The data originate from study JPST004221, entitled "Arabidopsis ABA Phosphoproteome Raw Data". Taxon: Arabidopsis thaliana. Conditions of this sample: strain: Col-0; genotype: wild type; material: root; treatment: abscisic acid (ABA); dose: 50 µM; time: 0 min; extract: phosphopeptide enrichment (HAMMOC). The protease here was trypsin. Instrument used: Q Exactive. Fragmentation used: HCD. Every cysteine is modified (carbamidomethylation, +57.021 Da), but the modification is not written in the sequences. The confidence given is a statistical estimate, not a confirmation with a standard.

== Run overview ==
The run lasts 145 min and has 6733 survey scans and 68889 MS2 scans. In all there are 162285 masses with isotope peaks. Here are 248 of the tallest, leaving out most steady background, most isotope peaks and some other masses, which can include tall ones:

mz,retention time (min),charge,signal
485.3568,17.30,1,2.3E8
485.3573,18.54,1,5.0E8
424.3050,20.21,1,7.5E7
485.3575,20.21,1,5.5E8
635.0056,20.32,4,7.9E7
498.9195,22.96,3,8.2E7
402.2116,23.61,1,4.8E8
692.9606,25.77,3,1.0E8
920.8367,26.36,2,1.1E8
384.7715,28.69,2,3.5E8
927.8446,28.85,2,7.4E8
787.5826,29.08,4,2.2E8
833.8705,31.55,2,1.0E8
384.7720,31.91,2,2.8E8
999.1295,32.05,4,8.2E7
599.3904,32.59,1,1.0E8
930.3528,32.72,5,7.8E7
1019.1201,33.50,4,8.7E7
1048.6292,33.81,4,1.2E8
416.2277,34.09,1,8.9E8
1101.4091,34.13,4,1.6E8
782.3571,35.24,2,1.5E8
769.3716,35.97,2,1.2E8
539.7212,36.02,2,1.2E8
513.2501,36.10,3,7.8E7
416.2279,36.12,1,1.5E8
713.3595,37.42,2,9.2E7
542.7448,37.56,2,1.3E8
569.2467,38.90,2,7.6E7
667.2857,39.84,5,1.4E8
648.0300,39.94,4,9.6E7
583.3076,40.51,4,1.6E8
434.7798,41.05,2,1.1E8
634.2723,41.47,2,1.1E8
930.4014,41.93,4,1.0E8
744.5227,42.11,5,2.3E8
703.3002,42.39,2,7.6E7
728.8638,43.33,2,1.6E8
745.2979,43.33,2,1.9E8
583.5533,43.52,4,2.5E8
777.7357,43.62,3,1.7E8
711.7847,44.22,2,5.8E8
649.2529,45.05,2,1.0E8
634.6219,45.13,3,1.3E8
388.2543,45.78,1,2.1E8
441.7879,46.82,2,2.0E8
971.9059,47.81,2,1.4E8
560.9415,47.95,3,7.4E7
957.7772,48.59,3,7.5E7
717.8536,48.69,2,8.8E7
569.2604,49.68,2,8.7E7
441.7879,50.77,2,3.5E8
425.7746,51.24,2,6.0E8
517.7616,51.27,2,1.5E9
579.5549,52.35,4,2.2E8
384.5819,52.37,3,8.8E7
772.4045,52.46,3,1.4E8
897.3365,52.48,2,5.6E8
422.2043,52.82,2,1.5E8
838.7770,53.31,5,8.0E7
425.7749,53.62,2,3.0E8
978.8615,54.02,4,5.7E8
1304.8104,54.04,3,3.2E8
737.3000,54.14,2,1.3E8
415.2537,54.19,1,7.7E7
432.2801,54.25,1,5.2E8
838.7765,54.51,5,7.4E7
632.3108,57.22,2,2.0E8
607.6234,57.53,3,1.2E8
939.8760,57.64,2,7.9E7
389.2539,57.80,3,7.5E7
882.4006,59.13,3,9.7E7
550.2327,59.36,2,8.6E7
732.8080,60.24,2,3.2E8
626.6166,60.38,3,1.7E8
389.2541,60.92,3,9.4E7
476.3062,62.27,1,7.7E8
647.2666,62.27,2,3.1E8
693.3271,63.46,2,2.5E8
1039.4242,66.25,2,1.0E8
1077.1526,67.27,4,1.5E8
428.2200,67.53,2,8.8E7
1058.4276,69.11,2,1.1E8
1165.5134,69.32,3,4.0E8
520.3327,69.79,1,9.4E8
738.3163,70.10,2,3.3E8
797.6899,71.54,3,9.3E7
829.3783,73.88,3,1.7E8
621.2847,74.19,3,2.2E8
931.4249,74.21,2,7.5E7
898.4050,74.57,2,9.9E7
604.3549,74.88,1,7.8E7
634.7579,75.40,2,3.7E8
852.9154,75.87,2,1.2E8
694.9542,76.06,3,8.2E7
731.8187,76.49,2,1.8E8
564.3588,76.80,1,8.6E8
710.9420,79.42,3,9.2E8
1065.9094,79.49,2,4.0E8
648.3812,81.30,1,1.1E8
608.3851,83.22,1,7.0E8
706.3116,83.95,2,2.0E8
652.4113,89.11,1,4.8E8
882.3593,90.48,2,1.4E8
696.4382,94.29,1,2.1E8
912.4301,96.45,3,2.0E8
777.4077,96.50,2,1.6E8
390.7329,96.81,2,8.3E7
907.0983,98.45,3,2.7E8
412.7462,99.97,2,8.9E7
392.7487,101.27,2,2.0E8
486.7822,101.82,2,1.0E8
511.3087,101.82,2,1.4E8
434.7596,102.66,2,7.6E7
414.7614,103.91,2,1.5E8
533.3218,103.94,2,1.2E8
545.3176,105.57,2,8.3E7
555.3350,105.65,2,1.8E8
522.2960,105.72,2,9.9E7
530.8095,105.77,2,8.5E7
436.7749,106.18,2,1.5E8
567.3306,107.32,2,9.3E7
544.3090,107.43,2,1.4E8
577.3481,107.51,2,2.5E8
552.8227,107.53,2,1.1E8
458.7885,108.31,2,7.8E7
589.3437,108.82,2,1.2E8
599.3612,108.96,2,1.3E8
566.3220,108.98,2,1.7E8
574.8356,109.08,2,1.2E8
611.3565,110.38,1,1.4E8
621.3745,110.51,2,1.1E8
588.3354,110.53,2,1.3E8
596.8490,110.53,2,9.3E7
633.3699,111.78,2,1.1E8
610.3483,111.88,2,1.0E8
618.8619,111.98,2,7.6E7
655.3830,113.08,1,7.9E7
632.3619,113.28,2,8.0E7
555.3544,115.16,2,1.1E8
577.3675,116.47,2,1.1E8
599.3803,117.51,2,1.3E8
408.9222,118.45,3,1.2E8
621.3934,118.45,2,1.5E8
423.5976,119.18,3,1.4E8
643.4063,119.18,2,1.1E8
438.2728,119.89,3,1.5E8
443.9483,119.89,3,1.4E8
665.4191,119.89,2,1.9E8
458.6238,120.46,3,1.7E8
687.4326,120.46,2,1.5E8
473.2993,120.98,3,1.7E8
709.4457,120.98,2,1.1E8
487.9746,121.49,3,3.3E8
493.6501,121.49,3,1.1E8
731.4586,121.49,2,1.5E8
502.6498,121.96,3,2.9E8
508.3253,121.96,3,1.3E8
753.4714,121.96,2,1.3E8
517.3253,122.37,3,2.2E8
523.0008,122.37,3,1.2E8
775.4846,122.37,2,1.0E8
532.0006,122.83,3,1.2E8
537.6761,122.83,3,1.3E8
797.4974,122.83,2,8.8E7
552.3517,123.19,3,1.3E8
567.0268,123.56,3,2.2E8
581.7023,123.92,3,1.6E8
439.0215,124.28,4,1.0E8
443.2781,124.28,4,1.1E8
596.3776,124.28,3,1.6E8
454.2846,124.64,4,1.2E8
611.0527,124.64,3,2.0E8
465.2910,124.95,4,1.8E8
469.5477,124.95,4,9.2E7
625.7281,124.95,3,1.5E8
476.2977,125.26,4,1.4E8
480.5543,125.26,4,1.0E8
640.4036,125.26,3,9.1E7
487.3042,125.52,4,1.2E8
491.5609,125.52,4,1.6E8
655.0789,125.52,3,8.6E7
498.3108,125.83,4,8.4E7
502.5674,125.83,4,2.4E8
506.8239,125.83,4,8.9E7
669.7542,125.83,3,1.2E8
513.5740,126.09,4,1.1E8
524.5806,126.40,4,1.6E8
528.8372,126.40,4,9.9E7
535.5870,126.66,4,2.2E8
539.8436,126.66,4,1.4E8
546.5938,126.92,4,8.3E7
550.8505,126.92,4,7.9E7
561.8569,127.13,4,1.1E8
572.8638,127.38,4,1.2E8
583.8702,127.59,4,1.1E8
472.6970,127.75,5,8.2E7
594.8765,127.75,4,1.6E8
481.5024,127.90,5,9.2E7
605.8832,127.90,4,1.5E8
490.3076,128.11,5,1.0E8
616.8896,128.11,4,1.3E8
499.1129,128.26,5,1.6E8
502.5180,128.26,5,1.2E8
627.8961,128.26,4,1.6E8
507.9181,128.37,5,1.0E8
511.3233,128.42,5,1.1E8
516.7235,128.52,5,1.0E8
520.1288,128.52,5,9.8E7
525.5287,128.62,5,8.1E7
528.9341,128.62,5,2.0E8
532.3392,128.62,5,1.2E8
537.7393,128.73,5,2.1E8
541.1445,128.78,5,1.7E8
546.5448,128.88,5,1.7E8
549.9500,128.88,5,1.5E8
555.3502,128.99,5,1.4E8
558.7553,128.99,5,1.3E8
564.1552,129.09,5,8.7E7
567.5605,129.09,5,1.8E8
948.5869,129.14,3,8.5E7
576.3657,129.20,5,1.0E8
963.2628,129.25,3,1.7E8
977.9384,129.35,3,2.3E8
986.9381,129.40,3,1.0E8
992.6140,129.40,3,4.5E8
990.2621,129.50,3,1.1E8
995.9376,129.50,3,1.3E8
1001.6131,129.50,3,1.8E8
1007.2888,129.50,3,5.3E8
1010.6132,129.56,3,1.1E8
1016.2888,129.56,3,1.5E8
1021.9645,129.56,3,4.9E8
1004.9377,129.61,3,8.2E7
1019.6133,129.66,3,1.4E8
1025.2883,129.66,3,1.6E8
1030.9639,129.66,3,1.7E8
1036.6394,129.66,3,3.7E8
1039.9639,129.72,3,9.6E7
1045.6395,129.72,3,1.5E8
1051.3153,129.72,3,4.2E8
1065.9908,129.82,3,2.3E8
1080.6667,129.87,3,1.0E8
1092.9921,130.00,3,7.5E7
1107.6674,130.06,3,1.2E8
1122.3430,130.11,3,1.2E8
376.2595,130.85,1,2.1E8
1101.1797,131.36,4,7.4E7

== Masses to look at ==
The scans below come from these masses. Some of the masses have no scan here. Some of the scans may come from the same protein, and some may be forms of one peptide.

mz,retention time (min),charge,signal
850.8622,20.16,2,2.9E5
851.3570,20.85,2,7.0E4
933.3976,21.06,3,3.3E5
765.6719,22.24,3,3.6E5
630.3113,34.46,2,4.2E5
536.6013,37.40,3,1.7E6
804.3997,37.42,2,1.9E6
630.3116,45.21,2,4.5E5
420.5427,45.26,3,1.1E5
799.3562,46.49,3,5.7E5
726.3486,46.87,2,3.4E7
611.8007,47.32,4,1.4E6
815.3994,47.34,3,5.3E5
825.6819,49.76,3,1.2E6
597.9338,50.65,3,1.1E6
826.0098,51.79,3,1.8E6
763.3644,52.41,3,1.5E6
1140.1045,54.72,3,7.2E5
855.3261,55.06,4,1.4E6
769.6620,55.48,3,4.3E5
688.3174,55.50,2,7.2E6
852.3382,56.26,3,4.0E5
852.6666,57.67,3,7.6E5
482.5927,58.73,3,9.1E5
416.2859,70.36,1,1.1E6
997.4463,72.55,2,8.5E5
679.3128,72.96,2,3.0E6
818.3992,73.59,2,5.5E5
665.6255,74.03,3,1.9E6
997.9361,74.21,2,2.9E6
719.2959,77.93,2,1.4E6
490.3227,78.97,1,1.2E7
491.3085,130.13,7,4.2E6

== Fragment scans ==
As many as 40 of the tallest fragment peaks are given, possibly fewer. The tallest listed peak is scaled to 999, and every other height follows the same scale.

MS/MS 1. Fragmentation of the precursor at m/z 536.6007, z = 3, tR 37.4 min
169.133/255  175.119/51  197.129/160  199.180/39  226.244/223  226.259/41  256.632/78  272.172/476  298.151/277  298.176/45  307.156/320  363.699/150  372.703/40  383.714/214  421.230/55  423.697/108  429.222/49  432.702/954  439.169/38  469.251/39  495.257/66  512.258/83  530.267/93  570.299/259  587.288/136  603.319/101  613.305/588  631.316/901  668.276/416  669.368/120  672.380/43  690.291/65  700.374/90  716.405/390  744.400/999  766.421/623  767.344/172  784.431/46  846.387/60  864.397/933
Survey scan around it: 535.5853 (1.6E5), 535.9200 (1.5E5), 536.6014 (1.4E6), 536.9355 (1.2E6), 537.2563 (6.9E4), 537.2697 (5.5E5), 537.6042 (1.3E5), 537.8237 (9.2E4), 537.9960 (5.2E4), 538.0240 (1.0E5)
Identified fragments:
- 744.40: b7
- 432.70: y7(2+)
- 864.40: y7
- 631.32: b6
- 766.42: y7-98
- 613.31: b6-18
- 272.17: y2
- 668.28: y5
- 716.41: a7
- 307.16: b6-18(2+)
- 570.30: y5-98
- 169.13: internal PV-28
- 383.71: y7-98(2+)
- 767.34: y6
- 197.13: internal PV
- 363.70: b7-18(2+)
- 669.37: y6-98
- 423.70: y7-18(2+)
- 603.32: a6
- 530.27: b5
- 512.26: b5-18
- 256.63: b5-18(2+)
- 846.39: y7-18
- 421.23: b8(2+)
- 175.12: y1
- 429.22: b4
- 298.18: internal PVT
- 372.70: b7(2+)
- 469.25: y4-98
- 439.17: y3
Best hit: RSNATTLPVTQS(+79.97)PR (confident)

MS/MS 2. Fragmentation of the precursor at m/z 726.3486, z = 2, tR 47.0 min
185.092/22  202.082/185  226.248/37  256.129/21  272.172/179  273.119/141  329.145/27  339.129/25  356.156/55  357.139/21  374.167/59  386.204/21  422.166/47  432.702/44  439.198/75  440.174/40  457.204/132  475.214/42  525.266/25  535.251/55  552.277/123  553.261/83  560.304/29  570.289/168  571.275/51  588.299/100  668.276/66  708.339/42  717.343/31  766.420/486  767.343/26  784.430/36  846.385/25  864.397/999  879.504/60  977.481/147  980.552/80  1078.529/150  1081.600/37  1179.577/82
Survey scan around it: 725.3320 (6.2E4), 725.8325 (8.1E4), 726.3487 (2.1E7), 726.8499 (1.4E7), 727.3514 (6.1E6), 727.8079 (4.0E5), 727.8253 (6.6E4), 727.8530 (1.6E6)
Against scan 1, this peptide measures about 156.10 Da lighter. Recurring here: that scan's y2, y5, y6, y7 and y7(2+). Shifted by that mass: scan 1's b4 to 273.12 (b3 here), b5 to 374.17 (b4 here), b6 to 475.21 (b5 here), b7 to 588.30 (b6 here).
Identified fragments:
- 864.40: y7
- 202.08: b2
- 272.17: y2
- 570.29: b6-18
- 1078.53: y9
- 977.48: y8
- 273.12: b3
- 457.20: b5-18
- 588.30: b6
- 1179.58: y10
- 980.55: y9-98
- 668.28: y5
- 879.50: y8-98
- 374.17: b4
- 356.16: b4-18
- 571.28: b6-17
- 432.70: y7(2+)
- 475.21: b5
- 1081.60: y10-98
- 717.34: p-18(2+)
- 560.30: a6
- 767.34: y6
- 846.39: y7-18
- 357.14: b4-17
Best hit: SNATTLPVTQS(+79.97)PR (probable)

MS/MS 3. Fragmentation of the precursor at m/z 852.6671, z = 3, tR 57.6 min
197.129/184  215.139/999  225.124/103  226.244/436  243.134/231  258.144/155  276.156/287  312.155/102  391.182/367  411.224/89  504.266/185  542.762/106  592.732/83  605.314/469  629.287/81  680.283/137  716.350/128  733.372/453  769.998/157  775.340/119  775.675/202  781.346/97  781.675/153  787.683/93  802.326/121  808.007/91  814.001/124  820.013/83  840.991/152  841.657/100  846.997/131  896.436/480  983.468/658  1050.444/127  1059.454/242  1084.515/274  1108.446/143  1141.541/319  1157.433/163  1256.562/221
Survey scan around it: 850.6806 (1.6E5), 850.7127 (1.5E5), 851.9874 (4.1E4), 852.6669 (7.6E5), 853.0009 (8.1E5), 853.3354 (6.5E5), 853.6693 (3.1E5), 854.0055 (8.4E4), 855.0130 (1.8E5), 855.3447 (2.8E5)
Identified fragments:
- 215.14: a2
- 983.47: y8
- 896.44: y7
- 605.31: y5
- 733.37: y6
- 391.18: y3
- 1141.54: y10
- 276.16: y2
- 1084.52: y9
- 243.13: b2
- 1256.56: y11
- 504.27: y4
- 1157.43: y20(2+)
- 258.14: y2-18
- 1108.45: y20-98(2+)
- 847.00: p-17(3+)
- 716.35: y6-17
- 542.76: y9(2+)
- 225.12: b2-18
- 312.16: b3-18
- 411.22: b4-18
- 820.01: p-98(3+)
Best hit: EISVDHGS(+79.97)S(+79.97)NNN(+0.98)GTSYQTLDEK (probable)

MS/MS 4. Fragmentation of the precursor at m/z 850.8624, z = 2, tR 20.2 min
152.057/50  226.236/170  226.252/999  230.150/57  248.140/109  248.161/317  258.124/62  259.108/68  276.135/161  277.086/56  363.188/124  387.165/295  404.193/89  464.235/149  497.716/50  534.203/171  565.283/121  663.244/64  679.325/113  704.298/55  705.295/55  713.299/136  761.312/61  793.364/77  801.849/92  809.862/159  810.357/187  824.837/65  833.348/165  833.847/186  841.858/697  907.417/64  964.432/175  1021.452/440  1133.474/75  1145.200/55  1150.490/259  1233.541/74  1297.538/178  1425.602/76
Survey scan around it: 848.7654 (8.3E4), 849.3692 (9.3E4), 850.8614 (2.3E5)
Identified fragments:
- 841.86: p-18(2+)
- 1021.45: y10
- 248.16: y2
- 387.17: b3-17
- 1150.49: y11
- 1297.54: y12
- 964.43: y9
- 534.20: b4-17
- 276.14: b2
- 464.24: y4
- 713.30: y13(2+)
- 363.19: y3
- 565.28: y5
- 679.33: y6
- 248.14: a2
- 404.19: b3
- 793.36: y7
- 1425.60: y13
- 1133.47: y11-17
- 1233.54: y12-64
- 259.11: b2-17
- 663.24: b5-17
- 907.42: y8
- 258.12: b2-18
- 230.15: y2-18
- 277.09: internal M(+15.99)E
- 704.30: y13-18(2+)
Best hit: QFQM(+15.99)EGGNNNTTDTK (confident)

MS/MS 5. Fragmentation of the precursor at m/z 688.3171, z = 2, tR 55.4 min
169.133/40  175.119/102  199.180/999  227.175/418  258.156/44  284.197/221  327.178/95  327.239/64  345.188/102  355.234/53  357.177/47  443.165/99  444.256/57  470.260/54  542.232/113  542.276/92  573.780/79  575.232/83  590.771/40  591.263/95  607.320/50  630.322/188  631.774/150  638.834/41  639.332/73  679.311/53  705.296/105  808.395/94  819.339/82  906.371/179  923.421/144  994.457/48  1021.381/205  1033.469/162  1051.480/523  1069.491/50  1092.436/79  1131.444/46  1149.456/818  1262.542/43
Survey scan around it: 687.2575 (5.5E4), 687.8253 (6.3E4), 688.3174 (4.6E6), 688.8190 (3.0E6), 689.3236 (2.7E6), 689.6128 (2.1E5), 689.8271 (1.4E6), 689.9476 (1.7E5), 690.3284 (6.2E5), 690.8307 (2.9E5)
Identified fragments:
- 199.18: a2
- 1149.46: y10
- 1051.48: y10-98
- 227.18: b2
- 284.20: b3
- 906.37: y7
- 631.77: y11(2+)
- 923.42: y8-98
- 542.23: y4
- 705.30: y5
- 175.12: y1
- 345.19: y3-98
- 443.17: y3
- 808.40: y7-98
- 575.23: y10(2+)
- 819.34: y6
- 1092.44: y9
- 639.33: p-98(2+)
- 327.24: a4
- 444.26: y4-98
- 470.26: b5
- 355.23: b4
- 679.31: p-18(2+)
- 607.32: y5-98
- 994.46: y9-98
- 357.18: internal LGAD
- 1131.44: y10-18
- 258.16: y2-98
- 1262.54: y11
Best hit: LLGADSNYVST(+79.97)R (likely); LLGADSNYVS(+79.97)TR (unlikely)
The site of the modification is ambiguous.

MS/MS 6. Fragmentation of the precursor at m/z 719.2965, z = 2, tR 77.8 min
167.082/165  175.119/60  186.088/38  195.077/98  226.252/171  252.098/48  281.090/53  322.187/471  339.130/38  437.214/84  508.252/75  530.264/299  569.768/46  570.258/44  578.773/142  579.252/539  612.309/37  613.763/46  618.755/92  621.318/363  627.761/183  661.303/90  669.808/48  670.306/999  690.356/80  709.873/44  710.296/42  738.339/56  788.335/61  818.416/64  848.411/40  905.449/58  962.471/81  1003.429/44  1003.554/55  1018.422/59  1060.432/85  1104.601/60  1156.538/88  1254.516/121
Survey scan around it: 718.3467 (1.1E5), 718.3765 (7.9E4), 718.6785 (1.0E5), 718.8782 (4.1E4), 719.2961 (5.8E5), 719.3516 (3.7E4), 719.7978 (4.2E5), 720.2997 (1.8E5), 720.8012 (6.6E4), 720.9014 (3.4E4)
Identified fragments:
- 670.31: p-98(2+)
- 579.25: y10(2+)
- 322.19: y2
- 530.26: y10-98(2+)
- 437.21: y3
- 962.47: y9-98
- 690.36: y6-98
- 508.25: y4
- 818.42: y7-98
- 788.34: y6
- 175.12: y1
- 1018.42: b10-98
- 905.45: y8-98
- 281.09: b2
- 613.76: y11-98(2+)
- 1003.43: y8
- 710.30: p-18(2+)
Best hit: LS(+79.97)PGSQS(+79.97)LADFR (confident)

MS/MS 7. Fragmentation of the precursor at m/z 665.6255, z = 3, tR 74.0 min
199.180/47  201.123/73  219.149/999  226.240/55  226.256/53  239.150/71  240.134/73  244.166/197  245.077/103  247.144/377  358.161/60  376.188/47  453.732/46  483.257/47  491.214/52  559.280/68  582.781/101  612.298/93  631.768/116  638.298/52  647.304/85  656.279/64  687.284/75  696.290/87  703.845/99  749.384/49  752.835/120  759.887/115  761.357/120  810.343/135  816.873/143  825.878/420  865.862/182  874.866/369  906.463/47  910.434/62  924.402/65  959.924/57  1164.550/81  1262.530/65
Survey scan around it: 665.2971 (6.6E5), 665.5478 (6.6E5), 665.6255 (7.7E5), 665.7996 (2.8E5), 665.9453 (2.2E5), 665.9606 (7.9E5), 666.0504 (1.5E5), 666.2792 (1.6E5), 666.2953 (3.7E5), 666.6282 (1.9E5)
Identified fragments:
- 219.15: a2
- 825.88: y15-98(2+)
- 247.14: b2
- 874.87: y15(2+)
- 865.86: y15-18(2+)
- 810.34: y14(2+)
- 761.36: y14-98(2+)
- 752.84: y13(2+)
- 631.77: y11(2+)
- 245.08: internal ED
- 582.78: y11-98(2+)
- 703.85: y13-98(2+)
- 696.29: y12(2+)
- 647.30: y12-98(2+)
- 1164.55: y11-98
- 687.28: y12-18(2+)
- 201.12: internal SL
- 1262.53: y11
- 924.40: y16(2+)
- 358.16: internal EDI
- 491.21: b4
- 749.38: y7-98
- 376.19: b3
Best hit: FVEDIEN(+0.98)GDKFS(+79.97)GSLEK (possible)

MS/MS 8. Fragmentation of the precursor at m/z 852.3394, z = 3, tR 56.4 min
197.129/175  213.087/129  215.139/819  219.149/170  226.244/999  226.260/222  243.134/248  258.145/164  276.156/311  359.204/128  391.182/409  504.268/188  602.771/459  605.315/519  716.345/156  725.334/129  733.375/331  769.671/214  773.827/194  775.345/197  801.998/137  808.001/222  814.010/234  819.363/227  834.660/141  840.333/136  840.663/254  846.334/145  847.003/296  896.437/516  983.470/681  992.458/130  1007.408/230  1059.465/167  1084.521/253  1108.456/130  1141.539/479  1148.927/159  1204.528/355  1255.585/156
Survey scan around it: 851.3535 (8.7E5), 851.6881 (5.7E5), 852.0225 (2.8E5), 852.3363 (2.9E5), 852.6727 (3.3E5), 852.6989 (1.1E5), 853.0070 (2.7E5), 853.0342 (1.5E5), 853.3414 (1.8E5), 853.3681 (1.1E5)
Identified fragments:
- 215.14: a2
- 983.47: y8
- 605.32: y5
- 896.44: y7
- 1141.54: y10
- 391.18: y3
- 733.38: y6
- 276.16: y2
- 1084.52: y9
- 243.13: b2
- 504.27: y4
- 258.15: y2-18
- 1255.59: y11
- 716.35: y6-17
- 846.33: p-18(3+)
Best hit: EIS(+79.97)VDHGS(+79.97)SNNNGTSYQTLDEK (possible); EIS(+79.97)VDHGSS(+79.97)NNNGTSYQTLDEK (possible); EISVDHGS(+79.97)S(+79.97)NNNGTSYQTLDEK (unlikely)
The site of the modification is ambiguous.

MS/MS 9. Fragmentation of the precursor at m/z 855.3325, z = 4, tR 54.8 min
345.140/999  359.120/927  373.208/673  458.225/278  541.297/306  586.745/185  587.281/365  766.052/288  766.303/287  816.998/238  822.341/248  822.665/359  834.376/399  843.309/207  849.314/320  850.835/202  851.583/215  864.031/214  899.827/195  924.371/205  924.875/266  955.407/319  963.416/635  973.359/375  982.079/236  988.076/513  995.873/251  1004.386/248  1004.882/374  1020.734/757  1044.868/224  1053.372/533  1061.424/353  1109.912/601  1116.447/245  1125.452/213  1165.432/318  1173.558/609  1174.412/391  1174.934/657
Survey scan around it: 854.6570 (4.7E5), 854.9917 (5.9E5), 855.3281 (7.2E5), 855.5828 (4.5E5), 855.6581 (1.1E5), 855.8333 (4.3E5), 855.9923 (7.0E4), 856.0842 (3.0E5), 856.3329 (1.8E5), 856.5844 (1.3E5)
Identified fragments: no ion series assigned
Best hit: unassigned

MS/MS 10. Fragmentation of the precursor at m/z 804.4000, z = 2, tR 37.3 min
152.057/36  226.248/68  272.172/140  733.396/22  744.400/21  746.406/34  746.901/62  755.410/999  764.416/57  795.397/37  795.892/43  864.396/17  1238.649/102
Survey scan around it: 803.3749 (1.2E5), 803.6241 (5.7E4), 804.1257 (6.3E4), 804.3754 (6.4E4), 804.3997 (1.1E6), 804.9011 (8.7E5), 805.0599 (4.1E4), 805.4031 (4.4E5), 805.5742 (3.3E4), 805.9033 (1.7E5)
Same neutral mass as scan 1, in a different charge state and at about the same time. Recurring here: that scan's b7, y2 and y7.
Identified fragments:
- 755.41: p-98(2+)
- 272.17: y2
- 1238.65: b12-98
- 795.89: p-17(2+)
- 795.40: p-18(2+)
- 744.40: b7
- 864.40: y7
Best hit: RSNATTLPVTQS(+79.97)PR (possible)

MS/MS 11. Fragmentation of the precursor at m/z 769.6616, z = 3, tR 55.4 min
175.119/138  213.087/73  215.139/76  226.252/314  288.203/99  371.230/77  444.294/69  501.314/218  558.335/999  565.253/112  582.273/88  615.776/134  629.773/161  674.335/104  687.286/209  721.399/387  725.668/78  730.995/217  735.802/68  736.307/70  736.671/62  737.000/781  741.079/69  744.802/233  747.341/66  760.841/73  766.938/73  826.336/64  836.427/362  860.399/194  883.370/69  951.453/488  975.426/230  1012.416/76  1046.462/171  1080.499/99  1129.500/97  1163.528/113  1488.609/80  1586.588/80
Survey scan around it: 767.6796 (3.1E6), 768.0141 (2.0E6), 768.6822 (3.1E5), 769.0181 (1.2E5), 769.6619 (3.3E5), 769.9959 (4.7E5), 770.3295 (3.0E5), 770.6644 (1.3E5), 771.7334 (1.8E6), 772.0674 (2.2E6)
Identified fragments:
- 558.34: y6
- 737.00: p-98(3+)
- 951.45: y9
- 721.40: y7
- 836.43: y8
- 744.80: b14-98(2+)
- 975.43: b9
- 501.31: y5
- 687.29: b13-98(2+)
- 860.40: b8
- 1046.46: b10
- 629.77: b12-98(2+)
- 175.12: y1
- 1163.53: y11-98
- 565.25: b11-98(2+)
- 674.34: b6
- 1080.50: y10
- 288.20: y2
- 1129.50: b11-98
- 582.27: y11-98(2+)
- 1586.59: b14
- 1488.61: b14-98
- 371.23: b3
- 444.29: y4
- 826.34: b15-98(2+)
Best hit: KLESSEGEDAT(+79.97)EDDYGGGVLR (confident)

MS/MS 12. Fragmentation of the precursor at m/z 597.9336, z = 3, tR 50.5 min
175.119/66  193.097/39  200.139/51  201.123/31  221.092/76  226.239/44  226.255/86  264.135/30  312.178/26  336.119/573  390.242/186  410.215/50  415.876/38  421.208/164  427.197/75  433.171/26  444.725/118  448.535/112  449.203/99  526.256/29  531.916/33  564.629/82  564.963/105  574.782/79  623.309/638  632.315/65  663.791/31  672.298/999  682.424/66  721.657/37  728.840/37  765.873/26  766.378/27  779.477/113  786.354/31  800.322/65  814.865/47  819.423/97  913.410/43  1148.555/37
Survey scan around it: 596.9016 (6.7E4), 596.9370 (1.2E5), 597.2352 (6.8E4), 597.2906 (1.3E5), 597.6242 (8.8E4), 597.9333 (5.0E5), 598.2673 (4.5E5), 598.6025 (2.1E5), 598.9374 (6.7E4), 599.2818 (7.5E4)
Identified fragments:
- 672.30: y11(2+)
- 336.12: b3
- 421.21: a4
- 444.73: y8-98(2+)
- 449.20: b4
- 819.42: y7
- 574.78: y10-98(2+)
- 221.09: b2
- 175.12: y1
- 410.22: y7(2+)
- 814.87: y14(2+)
- 193.10: a2
- 1148.56: y10-98
- 728.84: y12(2+)
- 663.79: y11-17(2+)
- 786.35: y13(2+)
- 526.26: y9-98(2+)
- 766.38: y14-98(2+)+i
- 312.18: y2
- 765.87: y14-98(2+)
Best hit: YGDLPPYS(+79.97)PVSSHHR (probable)

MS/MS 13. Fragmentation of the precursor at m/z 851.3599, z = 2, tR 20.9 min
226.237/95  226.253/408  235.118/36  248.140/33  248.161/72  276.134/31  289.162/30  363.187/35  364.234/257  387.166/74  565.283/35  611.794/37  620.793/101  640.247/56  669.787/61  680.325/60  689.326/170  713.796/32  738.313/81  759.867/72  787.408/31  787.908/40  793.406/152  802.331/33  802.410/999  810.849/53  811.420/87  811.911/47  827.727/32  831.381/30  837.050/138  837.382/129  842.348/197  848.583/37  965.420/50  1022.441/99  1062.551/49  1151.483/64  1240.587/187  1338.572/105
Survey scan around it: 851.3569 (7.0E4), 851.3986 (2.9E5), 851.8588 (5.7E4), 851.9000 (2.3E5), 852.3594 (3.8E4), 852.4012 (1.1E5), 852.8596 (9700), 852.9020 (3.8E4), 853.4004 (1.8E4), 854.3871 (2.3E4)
Identified fragments:
- 842.35: p-18(2+)
- 1022.44: y10
- 387.17: b3-17
- 248.16: y2
- 1151.48: y11
- 965.42: y9
- 363.19: y3
- 565.28: y5
- 248.14: a2
- 713.80: y13(2+)
- 276.13: b2
Best hit: QFQM(+15.99)EGGNNN(+0.98)TTDTK (unlikely); QFQM(+15.99)EGGN(+0.98)NNTTDTK (unlikely); QFQM(+15.99)EGGNN(+0.98)NTTDTK (unlikely)
The site of the modification is ambiguous.

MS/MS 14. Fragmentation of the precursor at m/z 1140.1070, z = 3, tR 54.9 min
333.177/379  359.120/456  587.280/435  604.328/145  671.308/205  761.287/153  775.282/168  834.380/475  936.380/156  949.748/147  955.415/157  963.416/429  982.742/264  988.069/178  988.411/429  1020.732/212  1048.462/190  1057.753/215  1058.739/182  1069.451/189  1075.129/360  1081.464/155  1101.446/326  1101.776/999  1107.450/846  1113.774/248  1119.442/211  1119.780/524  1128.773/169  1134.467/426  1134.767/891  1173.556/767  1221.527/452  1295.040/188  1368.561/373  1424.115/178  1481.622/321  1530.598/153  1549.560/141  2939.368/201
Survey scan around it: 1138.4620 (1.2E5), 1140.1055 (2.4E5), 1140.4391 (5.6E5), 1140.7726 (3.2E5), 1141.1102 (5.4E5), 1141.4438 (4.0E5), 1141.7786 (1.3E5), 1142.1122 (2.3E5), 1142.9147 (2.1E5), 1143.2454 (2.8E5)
Identified fragments: no ion series assigned
Best hit: unassigned

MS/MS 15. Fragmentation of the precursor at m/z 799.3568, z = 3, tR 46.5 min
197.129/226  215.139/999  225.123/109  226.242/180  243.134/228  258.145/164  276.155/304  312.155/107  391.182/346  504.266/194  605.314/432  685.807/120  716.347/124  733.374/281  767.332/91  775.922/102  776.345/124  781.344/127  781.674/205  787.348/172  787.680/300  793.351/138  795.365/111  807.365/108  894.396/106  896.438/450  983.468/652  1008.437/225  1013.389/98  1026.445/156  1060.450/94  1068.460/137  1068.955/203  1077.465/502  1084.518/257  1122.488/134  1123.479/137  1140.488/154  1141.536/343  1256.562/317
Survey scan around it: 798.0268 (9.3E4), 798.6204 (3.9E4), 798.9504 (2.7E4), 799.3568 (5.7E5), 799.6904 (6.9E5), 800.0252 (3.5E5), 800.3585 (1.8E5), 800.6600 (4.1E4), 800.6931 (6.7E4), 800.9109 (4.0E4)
Compared with scan 3, this peptide measures about 159.93 Da lighter. Shared peaks include that scan's y4, y5, y6, y7, y8, y9, y10 and y11. Shifted by that mass, divided by the ion's charge: that scan's y20(2+) to 1077.47.
Identified fragments:
- 215.14: a2
- 983.47: y8
- 1077.47: y20(2+)
- 896.44: y7
- 605.31: y5
- 391.18: y3
- 1141.54: y10
- 1256.56: y11
- 276.16: y2
- 733.37: y6
- 1084.52: y9
- 243.13: b2
- 1008.44: b10-18
- 1068.96: y20-17(2+)
- 504.27: y4
- 258.15: y2-18
- 1026.45: b10
- 1140.49: b11
- 793.35: p-18(3+)
- 1068.46: y20-18(2+)
- 1122.49: b11-18
- 716.35: y6-17
- 685.81: y12(2+)
- 225.12: b2-18
- 807.37: b8-18
- 312.16: b3-18
- 894.40: b9-18
Best hit: EISVDHGSSNNN(+0.98)GTSYQTLDEK (confident)

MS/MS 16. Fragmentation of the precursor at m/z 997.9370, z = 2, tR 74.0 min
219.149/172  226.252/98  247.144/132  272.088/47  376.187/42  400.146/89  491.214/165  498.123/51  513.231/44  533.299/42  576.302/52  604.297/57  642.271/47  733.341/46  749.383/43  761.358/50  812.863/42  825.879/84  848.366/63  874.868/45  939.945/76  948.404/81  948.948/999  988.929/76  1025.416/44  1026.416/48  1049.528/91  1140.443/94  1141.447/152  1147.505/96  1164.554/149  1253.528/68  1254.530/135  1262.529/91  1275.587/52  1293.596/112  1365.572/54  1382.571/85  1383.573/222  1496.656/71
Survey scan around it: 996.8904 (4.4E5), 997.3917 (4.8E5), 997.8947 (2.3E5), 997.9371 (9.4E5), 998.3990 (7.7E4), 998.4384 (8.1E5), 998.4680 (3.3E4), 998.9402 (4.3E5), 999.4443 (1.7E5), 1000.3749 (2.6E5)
Identified fragments:
- 948.95: p-98(2+)
- 219.15: a2
- 491.21: b4
- 1164.55: y11-98
- 247.14: b2
- 1293.60: y12-98
- 1147.51: y10
- 1049.53: y10-98
- 1262.53: y11
- 825.88: y15-98(2+)
- 988.93: p-18(2+)
- 848.37: b7
- 604.30: b5
- 576.30: a5
- 761.36: y14-98(2+)
- 733.34: b6
- 874.87: y15(2+)
- 749.38: y7-98
- 376.19: b3
Best hit: FVEDIEN(+0.98)GDKFS(+79.97)GSLEK (probable)

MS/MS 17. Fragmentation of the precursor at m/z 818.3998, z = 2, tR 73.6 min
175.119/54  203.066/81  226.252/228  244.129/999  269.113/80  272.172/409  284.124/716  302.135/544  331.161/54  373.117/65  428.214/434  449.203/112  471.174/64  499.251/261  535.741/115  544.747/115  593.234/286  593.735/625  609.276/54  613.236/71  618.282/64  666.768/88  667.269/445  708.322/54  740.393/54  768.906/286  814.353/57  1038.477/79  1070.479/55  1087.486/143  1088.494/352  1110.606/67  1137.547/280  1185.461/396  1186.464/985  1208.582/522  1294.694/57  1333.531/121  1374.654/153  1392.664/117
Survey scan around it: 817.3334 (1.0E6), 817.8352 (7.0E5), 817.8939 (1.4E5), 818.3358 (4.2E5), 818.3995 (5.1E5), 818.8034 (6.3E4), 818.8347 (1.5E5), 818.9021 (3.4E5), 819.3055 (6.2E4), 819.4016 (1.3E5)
Identified fragments:
- 244.13: y2
- 1208.58: b12
- 428.21: y4
- 1137.55: b11
- 499.25: y5
- 1374.65: b14-18
- 1392.66: b14
- 1038.48: b10
- 1110.61: b12-98
- 471.17: b3
- 1294.69: b14-98
- 331.16: y3
Best hit: FRS(+79.97)PGSGVGLVAPSPQ (likely); FRSPGS(+79.97)GVGLVAPSPQ (unlikely)
The site of the modification is ambiguous.

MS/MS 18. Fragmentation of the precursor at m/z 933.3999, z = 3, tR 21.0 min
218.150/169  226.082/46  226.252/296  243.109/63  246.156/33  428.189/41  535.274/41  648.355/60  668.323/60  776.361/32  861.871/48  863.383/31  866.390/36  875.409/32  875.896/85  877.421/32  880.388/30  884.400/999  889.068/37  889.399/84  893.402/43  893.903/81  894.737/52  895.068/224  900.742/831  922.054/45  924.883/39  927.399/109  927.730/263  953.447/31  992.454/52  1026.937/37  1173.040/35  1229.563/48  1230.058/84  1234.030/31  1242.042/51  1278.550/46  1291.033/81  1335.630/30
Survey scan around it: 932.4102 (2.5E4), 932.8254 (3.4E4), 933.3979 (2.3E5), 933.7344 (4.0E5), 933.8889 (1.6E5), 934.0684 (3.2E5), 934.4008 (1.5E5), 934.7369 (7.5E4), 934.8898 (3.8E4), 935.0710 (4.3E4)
Identified fragments:
- 900.74: p-98(3+)
- 927.73: p-17(3+)
- 218.15: y2
- 927.40: p-18(3+)
- 1230.06: y22-98(2+)+i
- 1291.03: b22(2+)
- 243.11: b2
- 648.36: y6
- 668.32: y12(2+)
- 992.45: y9
- 1242.04: b22-98(2+)
- 1229.56: y22-98(2+)
- 226.08: b2-17
- 1278.55: y22(2+)
- 428.19: b4
- 535.27: y5
- 1026.94: b18-98(2+)
- 877.42: y8
- 776.36: y14(2+)
- 953.45: y17-98(2+)
- 1335.63: y12
Best hit: NQNAETHRES(+79.97)TDTNKDNDITTDAK (likely); NQNAET(+79.97)HRESTDTNKDNDITTDAK (unlikely); NQNAETHREST(+79.97)DTNKDNDITTDAK (unlikely)
The site of the modification is ambiguous.

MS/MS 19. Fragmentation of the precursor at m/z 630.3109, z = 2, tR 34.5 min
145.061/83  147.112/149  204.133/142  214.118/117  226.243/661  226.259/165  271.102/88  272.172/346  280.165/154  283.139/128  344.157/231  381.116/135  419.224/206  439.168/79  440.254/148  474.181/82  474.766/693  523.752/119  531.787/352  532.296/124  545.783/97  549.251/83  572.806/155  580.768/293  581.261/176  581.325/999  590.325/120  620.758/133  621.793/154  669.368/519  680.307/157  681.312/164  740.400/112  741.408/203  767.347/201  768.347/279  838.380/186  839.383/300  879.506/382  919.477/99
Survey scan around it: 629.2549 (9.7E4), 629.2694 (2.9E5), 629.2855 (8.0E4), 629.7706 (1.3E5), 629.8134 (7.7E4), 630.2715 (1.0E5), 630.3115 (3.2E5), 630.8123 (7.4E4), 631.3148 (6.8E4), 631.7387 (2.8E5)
Identified fragments:
- 581.33: p-98(2+)
- 474.77: y9-98(2+)
- 669.37: y6
- 879.51: y8
- 531.79: y10-98(2+)
- 419.22: y4
- 621.79: p-17(2+)
- 147.11: y1
- 440.25: y8(2+)
- 204.13: y2
- 381.12: b3
- 283.14: b3-98
- 523.75: y9(2+)
- 214.12: b2
Best hit: VNS(+79.97)PIHLSQGK (confident)

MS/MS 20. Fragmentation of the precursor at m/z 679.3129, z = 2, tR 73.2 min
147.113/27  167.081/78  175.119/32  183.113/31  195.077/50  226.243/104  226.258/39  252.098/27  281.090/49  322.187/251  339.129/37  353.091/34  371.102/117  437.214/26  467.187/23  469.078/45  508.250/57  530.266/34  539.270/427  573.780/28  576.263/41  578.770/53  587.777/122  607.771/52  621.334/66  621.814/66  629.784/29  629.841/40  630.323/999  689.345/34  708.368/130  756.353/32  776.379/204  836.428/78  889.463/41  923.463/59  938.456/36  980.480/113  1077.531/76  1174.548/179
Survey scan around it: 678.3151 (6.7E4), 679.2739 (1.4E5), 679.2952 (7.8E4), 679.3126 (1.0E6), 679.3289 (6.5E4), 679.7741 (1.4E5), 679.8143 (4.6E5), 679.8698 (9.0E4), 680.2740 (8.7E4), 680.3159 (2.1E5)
Relative to scan 6, this peptide measures about 79.97 Da lighter. The peaks in common include that scan's b2, y1, y2, y3 and y4. Shifted by that mass, divided by the ion's charge: scan 6's y6 to 708.37, y8 to 923.46, y10(2+) to 539.27.
Identified fragments:
- 630.32: p-98(2+)
- 539.27: y10(2+)
- 322.19: y2
- 708.37: y6
- 980.48: y9
- 836.43: y7
- 1077.53: y10
- 621.33: y5
- 923.46: y8
- 508.25: y4
- 281.09: b2
- 938.46: b10-98
- 530.27: y10-18(2+)
- 175.12: y1
- 183.11: b2-98
- 573.78: y11-98(2+)
- 437.21: y3
Best hit: LS(+79.97)PGSQSLADFR (confident)

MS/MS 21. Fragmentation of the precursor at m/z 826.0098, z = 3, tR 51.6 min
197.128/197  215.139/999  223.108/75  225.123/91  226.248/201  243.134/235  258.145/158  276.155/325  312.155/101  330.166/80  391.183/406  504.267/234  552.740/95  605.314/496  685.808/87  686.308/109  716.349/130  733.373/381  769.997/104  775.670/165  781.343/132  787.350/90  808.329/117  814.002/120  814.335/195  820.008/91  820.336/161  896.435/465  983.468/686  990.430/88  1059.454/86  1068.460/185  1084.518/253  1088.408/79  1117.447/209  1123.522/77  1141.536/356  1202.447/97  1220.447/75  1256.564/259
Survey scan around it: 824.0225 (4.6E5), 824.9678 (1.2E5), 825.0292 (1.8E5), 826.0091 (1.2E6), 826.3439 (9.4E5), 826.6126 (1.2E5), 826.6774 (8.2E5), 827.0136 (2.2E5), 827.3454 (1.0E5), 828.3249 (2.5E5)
Compared with scan 3, this peptide measures about 79.97 Da lighter. The peaks in common include that scan's y4, y5, y6, y7, y8, y9, y10 and y11. Shifted by that mass, divided by the ion's charge: that scan's y20(2+) to 1117.45.
Identified fragments:
- 215.14: a2
- 983.47: y8
- 605.31: y5
- 896.44: y7
- 391.18: y3
- 733.37: y6
- 1141.54: y10
- 276.16: y2
- 1256.56: y11
- 1084.52: y9
- 243.13: b2
- 504.27: y4
- 1117.45: y20(2+)
- 1068.46: y20-98(2+)
- 820.34: p-17(3+)
- 258.15: y2-18
- 716.35: y6-17
- 686.31: y12(2+)+i
- 312.16: b3-18
- 1202.45: b11-18
- 225.12: b2-18
- 820.01: p-18(3+)
- 685.81: y12(2+)
- 330.17: b3
- 1088.41: b10-18
- 1123.52: y10-18
- 1220.45: b11
Best hit: EISVDHGS(+79.97)SNNN(+0.98)GTSYQTLDEK (probable)

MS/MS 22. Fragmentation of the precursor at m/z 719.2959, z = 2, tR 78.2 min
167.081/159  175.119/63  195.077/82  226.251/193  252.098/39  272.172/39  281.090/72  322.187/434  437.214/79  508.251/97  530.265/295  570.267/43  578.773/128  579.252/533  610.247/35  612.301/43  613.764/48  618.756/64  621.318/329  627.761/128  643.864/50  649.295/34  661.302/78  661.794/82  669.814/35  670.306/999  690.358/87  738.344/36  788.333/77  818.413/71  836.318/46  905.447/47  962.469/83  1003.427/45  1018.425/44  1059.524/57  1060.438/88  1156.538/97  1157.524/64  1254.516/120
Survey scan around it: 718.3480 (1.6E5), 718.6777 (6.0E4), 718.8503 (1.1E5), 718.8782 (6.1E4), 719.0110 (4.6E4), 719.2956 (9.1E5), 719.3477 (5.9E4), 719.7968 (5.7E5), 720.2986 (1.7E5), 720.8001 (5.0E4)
The same precursor as scan 6 and at about the same time. Recurring here: that scan's b2, y1, y2, y3, y4, y6, y8 and y10(2+).
Identified fragments:
- 670.31: p-98(2+)
- 579.25: y10(2+)
- 322.19: y2
- 530.27: y10-98(2+)
- 508.25: y4
- 1060.44: y9
- 690.36: y6-98
- 962.47: y9-98
- 437.21: y3
- 788.33: y6
- 281.09: b2
- 818.41: y7-98
- 175.12: y1
- 1059.52: y10-98
- 613.76: y11-98(2+)
- 905.45: y8-98
- 1003.43: y8
- 1018.43: b10-98
Best hit: LS(+79.97)PGSQS(+79.97)LADFR (confident)

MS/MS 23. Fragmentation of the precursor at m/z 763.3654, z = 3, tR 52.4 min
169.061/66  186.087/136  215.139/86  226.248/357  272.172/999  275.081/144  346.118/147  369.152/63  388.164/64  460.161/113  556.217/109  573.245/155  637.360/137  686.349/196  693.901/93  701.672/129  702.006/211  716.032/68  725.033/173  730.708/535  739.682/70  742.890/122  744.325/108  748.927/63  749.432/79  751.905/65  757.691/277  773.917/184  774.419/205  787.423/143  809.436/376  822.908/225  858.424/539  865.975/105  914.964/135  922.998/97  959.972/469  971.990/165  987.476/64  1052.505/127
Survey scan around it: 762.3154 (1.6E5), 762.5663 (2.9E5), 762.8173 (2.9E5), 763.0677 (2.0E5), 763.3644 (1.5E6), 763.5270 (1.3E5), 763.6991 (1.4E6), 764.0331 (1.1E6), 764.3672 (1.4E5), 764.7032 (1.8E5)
Identified fragments:
- 272.17: y2
- 858.42: y15(2+)
- 730.71: p-98(3+)
- 959.97: b18-98(2+)
- 809.44: y15-98(2+)
- 757.69: p-17(3+)
- 822.91: y14(2+)
- 702.01: y18(3+)+i
- 774.42: y14-98(2+)+i
- 686.35: y12(2+)
- 773.92: y14-98(2+)
- 971.99: y17(2+)
- 573.25: b5
- 346.12: b3
- 275.08: internal NC
- 637.36: y12-98(2+)
- 186.09: b2
- 914.96: y16(2+)
- 701.67: y18(3+)
- 742.89: y13(2+)
- 460.16: b4
- 556.22: b5-17
- 865.98: y16-98(2+)
- 923.00: y17-98(2+)
- 693.90: y13-98(2+)
- 739.68: y19(3+)
- 169.06: b2-17
- 388.16: internal CNL
- 987.48: y8
Best hit: ANCNLACLGAQKPRPPTS(+79.97)PR (probable)

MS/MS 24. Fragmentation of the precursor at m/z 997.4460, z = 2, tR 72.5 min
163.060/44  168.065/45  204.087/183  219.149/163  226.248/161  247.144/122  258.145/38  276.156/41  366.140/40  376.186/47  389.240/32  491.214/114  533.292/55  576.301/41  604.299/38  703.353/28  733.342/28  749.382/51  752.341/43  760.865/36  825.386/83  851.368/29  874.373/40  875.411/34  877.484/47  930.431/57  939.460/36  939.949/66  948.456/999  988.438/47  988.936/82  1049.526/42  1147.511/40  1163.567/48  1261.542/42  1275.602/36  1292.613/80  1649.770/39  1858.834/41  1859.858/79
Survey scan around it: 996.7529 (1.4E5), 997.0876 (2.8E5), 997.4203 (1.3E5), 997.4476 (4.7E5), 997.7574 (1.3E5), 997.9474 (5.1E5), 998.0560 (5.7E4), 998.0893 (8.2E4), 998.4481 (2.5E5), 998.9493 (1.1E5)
Relative to scan 16, the neutral mass is about 0.98 Da lighter. Recurring here: scan 16's b2, b3, b4, b5 and b6. Shifted by that mass, divided by the ion's charge: scan 16's y11 to 1261.54, y15(2+) to 874.37.
Identified fragments:
- 948.46: p-98(2+)
- 219.15: a2
- 247.14: b2
- 491.21: b4
- 825.39: y15-98(2+)
- 988.94: p-17(2+)
- 1292.61: y12-98
- 533.29: y5
- 749.38: y7-98
- 1163.57: y11-98
- 877.48: y8-98
- 376.19: b3
- 988.44: p-18(2+)
- 752.34: y13(2+)
- 1049.53: y10-98
- 1261.54: y11
- 276.16: y2
- 576.30: a5
- 874.37: y15(2+)
- 1649.77: y15-98
- 604.30: b5
- 258.15: y2-18
- 760.87: y14-98(2+)
- 389.24: y3
- 703.35: y13-98(2+)
- 733.34: b6
Best hit: FVEDIENGDKFS(+79.97)GSLEK (confident)

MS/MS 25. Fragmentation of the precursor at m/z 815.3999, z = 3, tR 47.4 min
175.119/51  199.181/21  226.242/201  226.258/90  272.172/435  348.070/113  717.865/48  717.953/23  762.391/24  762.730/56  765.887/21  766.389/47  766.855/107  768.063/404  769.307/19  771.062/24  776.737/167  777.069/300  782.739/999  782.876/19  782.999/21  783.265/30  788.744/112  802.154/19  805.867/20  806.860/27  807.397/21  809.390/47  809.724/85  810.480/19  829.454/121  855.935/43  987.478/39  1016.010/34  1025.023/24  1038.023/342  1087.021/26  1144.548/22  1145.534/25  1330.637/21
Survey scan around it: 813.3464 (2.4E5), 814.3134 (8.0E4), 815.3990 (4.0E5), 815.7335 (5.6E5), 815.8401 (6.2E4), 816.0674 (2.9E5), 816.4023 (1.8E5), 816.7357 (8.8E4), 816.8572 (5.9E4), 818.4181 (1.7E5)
Identified fragments:
- 782.74: p-98(3+)
- 272.17: y2
- 1038.02: b19-98(2+)
- 809.72: p-17(3+)
- 175.12: y1
- 809.39: p-18(3+)
- 855.94: b15(2+)
- 987.48: y8
- 1087.02: b19(2+)
- 1144.55: y20(2+)
Best hit: RANCNLACLGAQKPRPPTS(+79.97)PR (probable)

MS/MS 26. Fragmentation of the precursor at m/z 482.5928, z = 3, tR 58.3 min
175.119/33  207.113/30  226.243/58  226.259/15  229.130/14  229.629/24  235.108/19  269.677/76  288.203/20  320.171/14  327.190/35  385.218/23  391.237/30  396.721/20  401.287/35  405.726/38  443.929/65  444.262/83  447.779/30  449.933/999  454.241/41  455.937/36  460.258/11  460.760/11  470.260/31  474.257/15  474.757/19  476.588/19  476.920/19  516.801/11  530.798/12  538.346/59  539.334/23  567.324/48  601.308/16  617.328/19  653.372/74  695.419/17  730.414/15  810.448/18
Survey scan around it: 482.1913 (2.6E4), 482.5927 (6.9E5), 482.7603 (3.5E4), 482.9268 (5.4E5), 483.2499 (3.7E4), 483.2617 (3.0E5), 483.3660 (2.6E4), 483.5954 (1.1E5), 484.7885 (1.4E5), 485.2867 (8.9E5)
Identified fragments:
- 449.93: p-98(3+)
- 269.68: y4(2+)
- 653.37: y5
- 538.35: y4
- 567.32: b5-98
- 454.24: b4-98
- 405.73: b7-98(2+)
- 327.19: y5(2+)
- 401.29: y3
- 175.12: y1
- 391.24: y6(2+)
- 447.78: y7(2+)
- 385.22: b3
- 288.20: y2
- 476.92: p-17(3+)
- 476.59: p-18(3+)
- 810.45: b7-98
- 695.42: b6-98
- 474.26: b8-98(2+)
- 530.80: b9-98(2+)
Best hit: RLDS(+79.97)IKDHLLR (confident)

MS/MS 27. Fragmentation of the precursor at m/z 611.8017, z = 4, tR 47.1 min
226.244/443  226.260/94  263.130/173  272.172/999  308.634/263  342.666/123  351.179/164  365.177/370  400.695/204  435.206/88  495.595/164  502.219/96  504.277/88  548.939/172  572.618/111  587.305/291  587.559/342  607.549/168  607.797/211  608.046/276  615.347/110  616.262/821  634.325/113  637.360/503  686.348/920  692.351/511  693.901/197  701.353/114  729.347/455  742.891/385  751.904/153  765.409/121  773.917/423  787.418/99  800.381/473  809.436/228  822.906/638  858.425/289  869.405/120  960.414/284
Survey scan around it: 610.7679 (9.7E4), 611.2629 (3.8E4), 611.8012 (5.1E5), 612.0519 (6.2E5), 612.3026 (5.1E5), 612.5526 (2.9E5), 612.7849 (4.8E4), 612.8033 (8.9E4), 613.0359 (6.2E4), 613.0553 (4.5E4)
Against scan 23, this peptide measures about 156.10 Da heavier. Shared peaks include that scan's y2, y12(2+), y13(2+), y14(2+) and y15(2+). Shifted by that mass: that scan's b3 to 502.22 (b4 here), b4 to 616.26 (b5 here), b5 to 729.35 (b6 here).
Identified fragments:
- 272.17: y2
- 686.35: y12(2+)
- 616.26: b5
- 822.91: y14(2+)
- 637.36: y12-98(2+)
- 800.38: b7
- 729.35: b6
- 773.92: y14-98(2+)
- 742.89: y13(2+)
- 365.18: b6(2+)
- 587.56: p-98(4+)+i
- 587.31: p-98(4+)
- 858.43: y15(2+)
- 960.41: b8
- 608.05: p-17(4+)+2i
- 308.63: b5(2+)
- 809.44: y15-98(2+)
- 607.80: p-17(4+)+i
- 400.70: b7(2+)
- 693.90: y13-98(2+)
- 548.94: y14(3+)
- 607.55: p-17(4+)
- 495.60: y13(3+)
- 701.35: a6
- 572.62: y15(3+)
- 502.22: b4
Best hit: RANCNLACLGAQKPRPPTS(+79.97)PR (probable)

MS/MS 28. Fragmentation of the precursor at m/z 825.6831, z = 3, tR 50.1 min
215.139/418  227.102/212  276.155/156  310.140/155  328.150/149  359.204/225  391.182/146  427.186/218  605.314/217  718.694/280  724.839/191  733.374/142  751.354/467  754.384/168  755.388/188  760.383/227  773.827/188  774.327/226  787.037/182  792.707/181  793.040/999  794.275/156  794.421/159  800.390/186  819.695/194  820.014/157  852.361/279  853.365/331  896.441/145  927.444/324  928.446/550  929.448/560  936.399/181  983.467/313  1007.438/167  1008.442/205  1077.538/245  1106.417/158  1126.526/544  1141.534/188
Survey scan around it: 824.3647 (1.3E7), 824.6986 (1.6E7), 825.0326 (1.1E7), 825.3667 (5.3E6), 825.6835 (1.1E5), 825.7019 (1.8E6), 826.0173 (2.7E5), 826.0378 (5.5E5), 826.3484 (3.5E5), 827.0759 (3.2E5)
Compared with scan 21, the neutral mass is about 0.98 Da lighter. Recurring here: scan 21's y2, y3, y5, y6, y7, y8 and y10.
Identified fragments:
- 215.14: a2
- 983.47: y8
- 605.31: y5
- 1008.44: b10-98
- 1141.53: y10
- 1106.42: b10
- 820.01: p-17(3+)
- 276.16: y2
- 391.18: y3
- 896.44: y7
- 733.37: y6
Best hit: EIS(+79.97)VDHGSSNNNGTSYQTLDEK (possible); EISVDHGS(+79.97)SNNNGTSYQTLDEK (unlikely); EISVDHGSS(+79.97)NNNGTSYQTLDEK (unlikely)
The site of the modification is ambiguous.

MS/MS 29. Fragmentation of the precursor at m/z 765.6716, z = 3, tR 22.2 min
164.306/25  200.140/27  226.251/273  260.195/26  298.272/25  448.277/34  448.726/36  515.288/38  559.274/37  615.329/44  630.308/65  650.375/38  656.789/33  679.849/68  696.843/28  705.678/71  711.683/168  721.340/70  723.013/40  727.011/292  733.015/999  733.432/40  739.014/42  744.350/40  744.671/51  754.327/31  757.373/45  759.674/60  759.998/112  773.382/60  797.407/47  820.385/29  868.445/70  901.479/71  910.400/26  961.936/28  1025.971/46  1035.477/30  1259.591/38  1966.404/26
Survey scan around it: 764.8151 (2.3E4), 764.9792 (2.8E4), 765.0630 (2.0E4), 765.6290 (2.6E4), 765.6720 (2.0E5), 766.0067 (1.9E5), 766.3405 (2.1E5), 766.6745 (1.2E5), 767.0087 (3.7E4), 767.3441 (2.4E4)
Identified fragments:
- 733.02: p-98(3+)
- 760.00: p-17(3+)
- 868.45: y8
- 630.31: b6
- 759.67: p-18(3+)
- 797.41: y7
- 1025.97: b20-98(2+)
- 650.38: y6
- 559.27: b5
- 448.28: y4
- 200.14: b2
- 260.20: y2
Best hit: KAETEAS(+79.97)SKDGNEAM(+15.99)TTSTIK (possible); KAETEASS(+79.97)KDGNEAM(+15.99)TTSTIK (possible)
The site of the modification is ambiguous.

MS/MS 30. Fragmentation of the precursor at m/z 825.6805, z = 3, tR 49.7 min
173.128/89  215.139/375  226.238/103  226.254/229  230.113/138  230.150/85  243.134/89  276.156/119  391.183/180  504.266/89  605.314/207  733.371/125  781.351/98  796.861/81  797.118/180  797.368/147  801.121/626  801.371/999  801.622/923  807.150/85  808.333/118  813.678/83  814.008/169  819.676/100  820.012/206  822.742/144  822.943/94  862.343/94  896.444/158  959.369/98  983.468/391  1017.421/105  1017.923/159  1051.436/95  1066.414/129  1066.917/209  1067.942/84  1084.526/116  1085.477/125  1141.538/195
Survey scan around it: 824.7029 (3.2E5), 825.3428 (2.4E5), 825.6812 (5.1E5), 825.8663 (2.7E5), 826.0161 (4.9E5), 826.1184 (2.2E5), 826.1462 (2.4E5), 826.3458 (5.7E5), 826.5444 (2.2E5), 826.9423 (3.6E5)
Identified fragments:
- 983.47: y8
- 215.14: a2
- 605.31: y5
- 820.01: p-17(3+)
- 1141.54: y10
- 391.18: y3
- 896.44: y7
- 733.37: y6
- 276.16: y2
- 1084.53: y9
- 819.68: p-18(3+)
- 243.13: b2
- 504.27: y4
Best hit: EIS(+79.97)VDHGSSNNNGTSYQTLDEK (possible); EISVDHGS(+79.97)SNNNGTSYQTLDEK (unlikely); EISVDHGSS(+79.97)NNNGTSYQTLDEK (unlikely)
The site of the modification is ambiguous.

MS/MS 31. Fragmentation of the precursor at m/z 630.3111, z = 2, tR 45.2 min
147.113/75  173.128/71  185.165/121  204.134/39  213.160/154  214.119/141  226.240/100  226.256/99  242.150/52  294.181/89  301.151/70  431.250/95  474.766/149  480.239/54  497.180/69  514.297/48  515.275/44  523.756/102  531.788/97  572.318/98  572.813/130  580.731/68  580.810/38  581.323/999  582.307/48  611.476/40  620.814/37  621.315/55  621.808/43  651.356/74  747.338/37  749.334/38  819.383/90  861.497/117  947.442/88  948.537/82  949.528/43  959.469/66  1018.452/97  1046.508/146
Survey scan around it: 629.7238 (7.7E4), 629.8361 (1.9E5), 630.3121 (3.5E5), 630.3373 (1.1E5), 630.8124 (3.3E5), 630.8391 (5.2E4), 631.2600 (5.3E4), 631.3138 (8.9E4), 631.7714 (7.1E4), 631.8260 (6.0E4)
The same precursor as scan 19, but 11 min later. A modification may sit on another residue here, which would move the fragments between the two sites. The peaks in common include that scan's b2, y1, y2 and y9(2+).
Identified fragments:
- 581.32: p-98(2+)
- 474.77: y9-98(2+)
- 1046.51: y9
- 214.12: b2
- 861.50: y8-98
- 523.76: y9(2+)
- 531.79: y10-98(2+)
- 431.25: y8-98(2+)
- 147.11: y1
- 651.36: y6-98
- 301.15: b3
- 959.47: y8
- 480.24: y8(2+)
- 514.30: y5-98
- 204.13: y2
- 749.33: y6
Best hit: VNSPIHLS(+79.97)QGK (confident)

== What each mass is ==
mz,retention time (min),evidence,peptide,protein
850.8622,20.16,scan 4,QFQM(+15.99)EGGNNNTTDTK,RRM domain-containing protein (A0A384KJJ8)
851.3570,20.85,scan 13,QFQM(+15.99)EGGNNN(+0.98)TTDTK (site uncertain),RRM domain-containing protein (A0A384KJJ8)
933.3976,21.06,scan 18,NQNAETHRES(+79.97)TDTNKDNDITTDAK (site uncertain),At3g17420
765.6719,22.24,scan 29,KAETEAS(+79.97)SKDGNEAM(+15.99)TTSTIK (site uncertain),RRM domain-containing protein (A0A384KJJ8)
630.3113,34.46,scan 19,VNS(+79.97)PIHLSQGK,APUM6
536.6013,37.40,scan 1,RSNATTLPVTQS(+79.97)PR,At3g17420
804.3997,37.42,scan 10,RSNATTLPVTQS(+79.97)PR (uncertain),"At3g17420, if the peptide is right"
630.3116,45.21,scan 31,VNSPIHLS(+79.97)QGK,APUM6
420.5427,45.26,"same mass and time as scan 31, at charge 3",VNSPIHLS(+79.97)QGK,APUM6
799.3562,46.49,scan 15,EISVDHGSSNNN(+0.98)GTSYQTLDEK,At3g17420
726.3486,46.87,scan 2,SNATTLPVTQS(+79.97)PR,At3g17420
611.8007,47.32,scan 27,RANCNLACLGAQKPRPPTS(+79.97)PR,RRM domain-containing protein (A0A384KJJ8)
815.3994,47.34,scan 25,RANCNLACLGAQKPRPPTS(+79.97)PR,RRM domain-containing protein (A0A384KJJ8)
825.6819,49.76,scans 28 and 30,EIS(+79.97)VDHGSSNNNGTSYQTLDEK (site uncertain),At3g17420
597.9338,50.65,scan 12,YGDLPPYS(+79.97)PVSSHHR,AT4G01090 protein (Q9M155)
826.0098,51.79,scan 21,EISVDHGS(+79.97)SNNN(+0.98)GTSYQTLDEK,At3g17420
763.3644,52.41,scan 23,ANCNLACLGAQKPRPPTS(+79.97)PR,RRM domain-containing protein (A0A384KJJ8)
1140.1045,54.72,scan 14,unlabelled,-
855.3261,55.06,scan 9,unlabelled,-
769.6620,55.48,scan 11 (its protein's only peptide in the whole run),KLESSEGEDAT(+79.97)EDDYGGGVLR,T23J18.4 (Q9LPZ7) (rests on one peptide)
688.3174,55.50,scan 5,LLGADSNYVST(+79.97)R (site uncertain),At3g17420
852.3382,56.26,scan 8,EIS(+79.97)VDHGS(+79.97)SNNNGTSYQTLDEK (site uncertain),At3g17420
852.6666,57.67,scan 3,EISVDHGS(+79.97)S(+79.97)NNN(+0.98)GTSYQTLDEK,At3g17420
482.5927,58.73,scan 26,RLDS(+79.97)IKDHLLR,AT4G01090 protein (Q9M155)
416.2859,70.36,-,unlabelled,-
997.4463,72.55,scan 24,FVEDIENGDKFS(+79.97)GSLEK,At3g17420
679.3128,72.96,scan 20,LS(+79.97)PGSQSLADFR,APUM6
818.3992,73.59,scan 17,FRS(+79.97)PGSGVGLVAPSPQ (site uncertain),RRM domain-containing protein (A0A384KJJ8)
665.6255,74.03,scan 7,FVEDIEN(+0.98)GDKFS(+79.97)GSLEK (only a guess),"At3g17420, if the peptide is right"
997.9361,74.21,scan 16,FVEDIEN(+0.98)GDKFS(+79.97)GSLEK,At3g17420
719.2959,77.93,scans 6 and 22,LS(+79.97)PGSQS(+79.97)LADFR,APUM6
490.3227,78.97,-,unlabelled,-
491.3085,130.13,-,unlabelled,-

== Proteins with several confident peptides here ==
- Scans 1, 2, 3, 5, 8, 15, 16, 18, 21, 24, 28 and 30: 6 peptides of Probable receptor-like protein kinase At3g17420 (At3g17420, Q9LRP3). These scans cover residues 48-61, 68-106, 304-315 and 443-466 of its 467 residues. Scans 7 and 10 may belong here too.
- Scans 4, 13, 17, 23, 25, 27 and 29: 5 peptides of RRM domain-containing protein (At2g46780, A0A384KJJ8). These scans cover residues 6-20, 91-111, 117-132 and 313-333 of its 336 residues.
- Scans 6, 19, 20, 22 and 31: 2 peptides of Pumilio homolog 6, chloroplastic (APUM6, Q9C5E7). These scans cover residues 111-121 and 153-164 of its 861 residues.
- Scans 12 and 26: 2 peptides of AT4G01090 protein (At4g01090, Q9M155). These scans cover residues 82-92 and 211-225 of its 714 residues.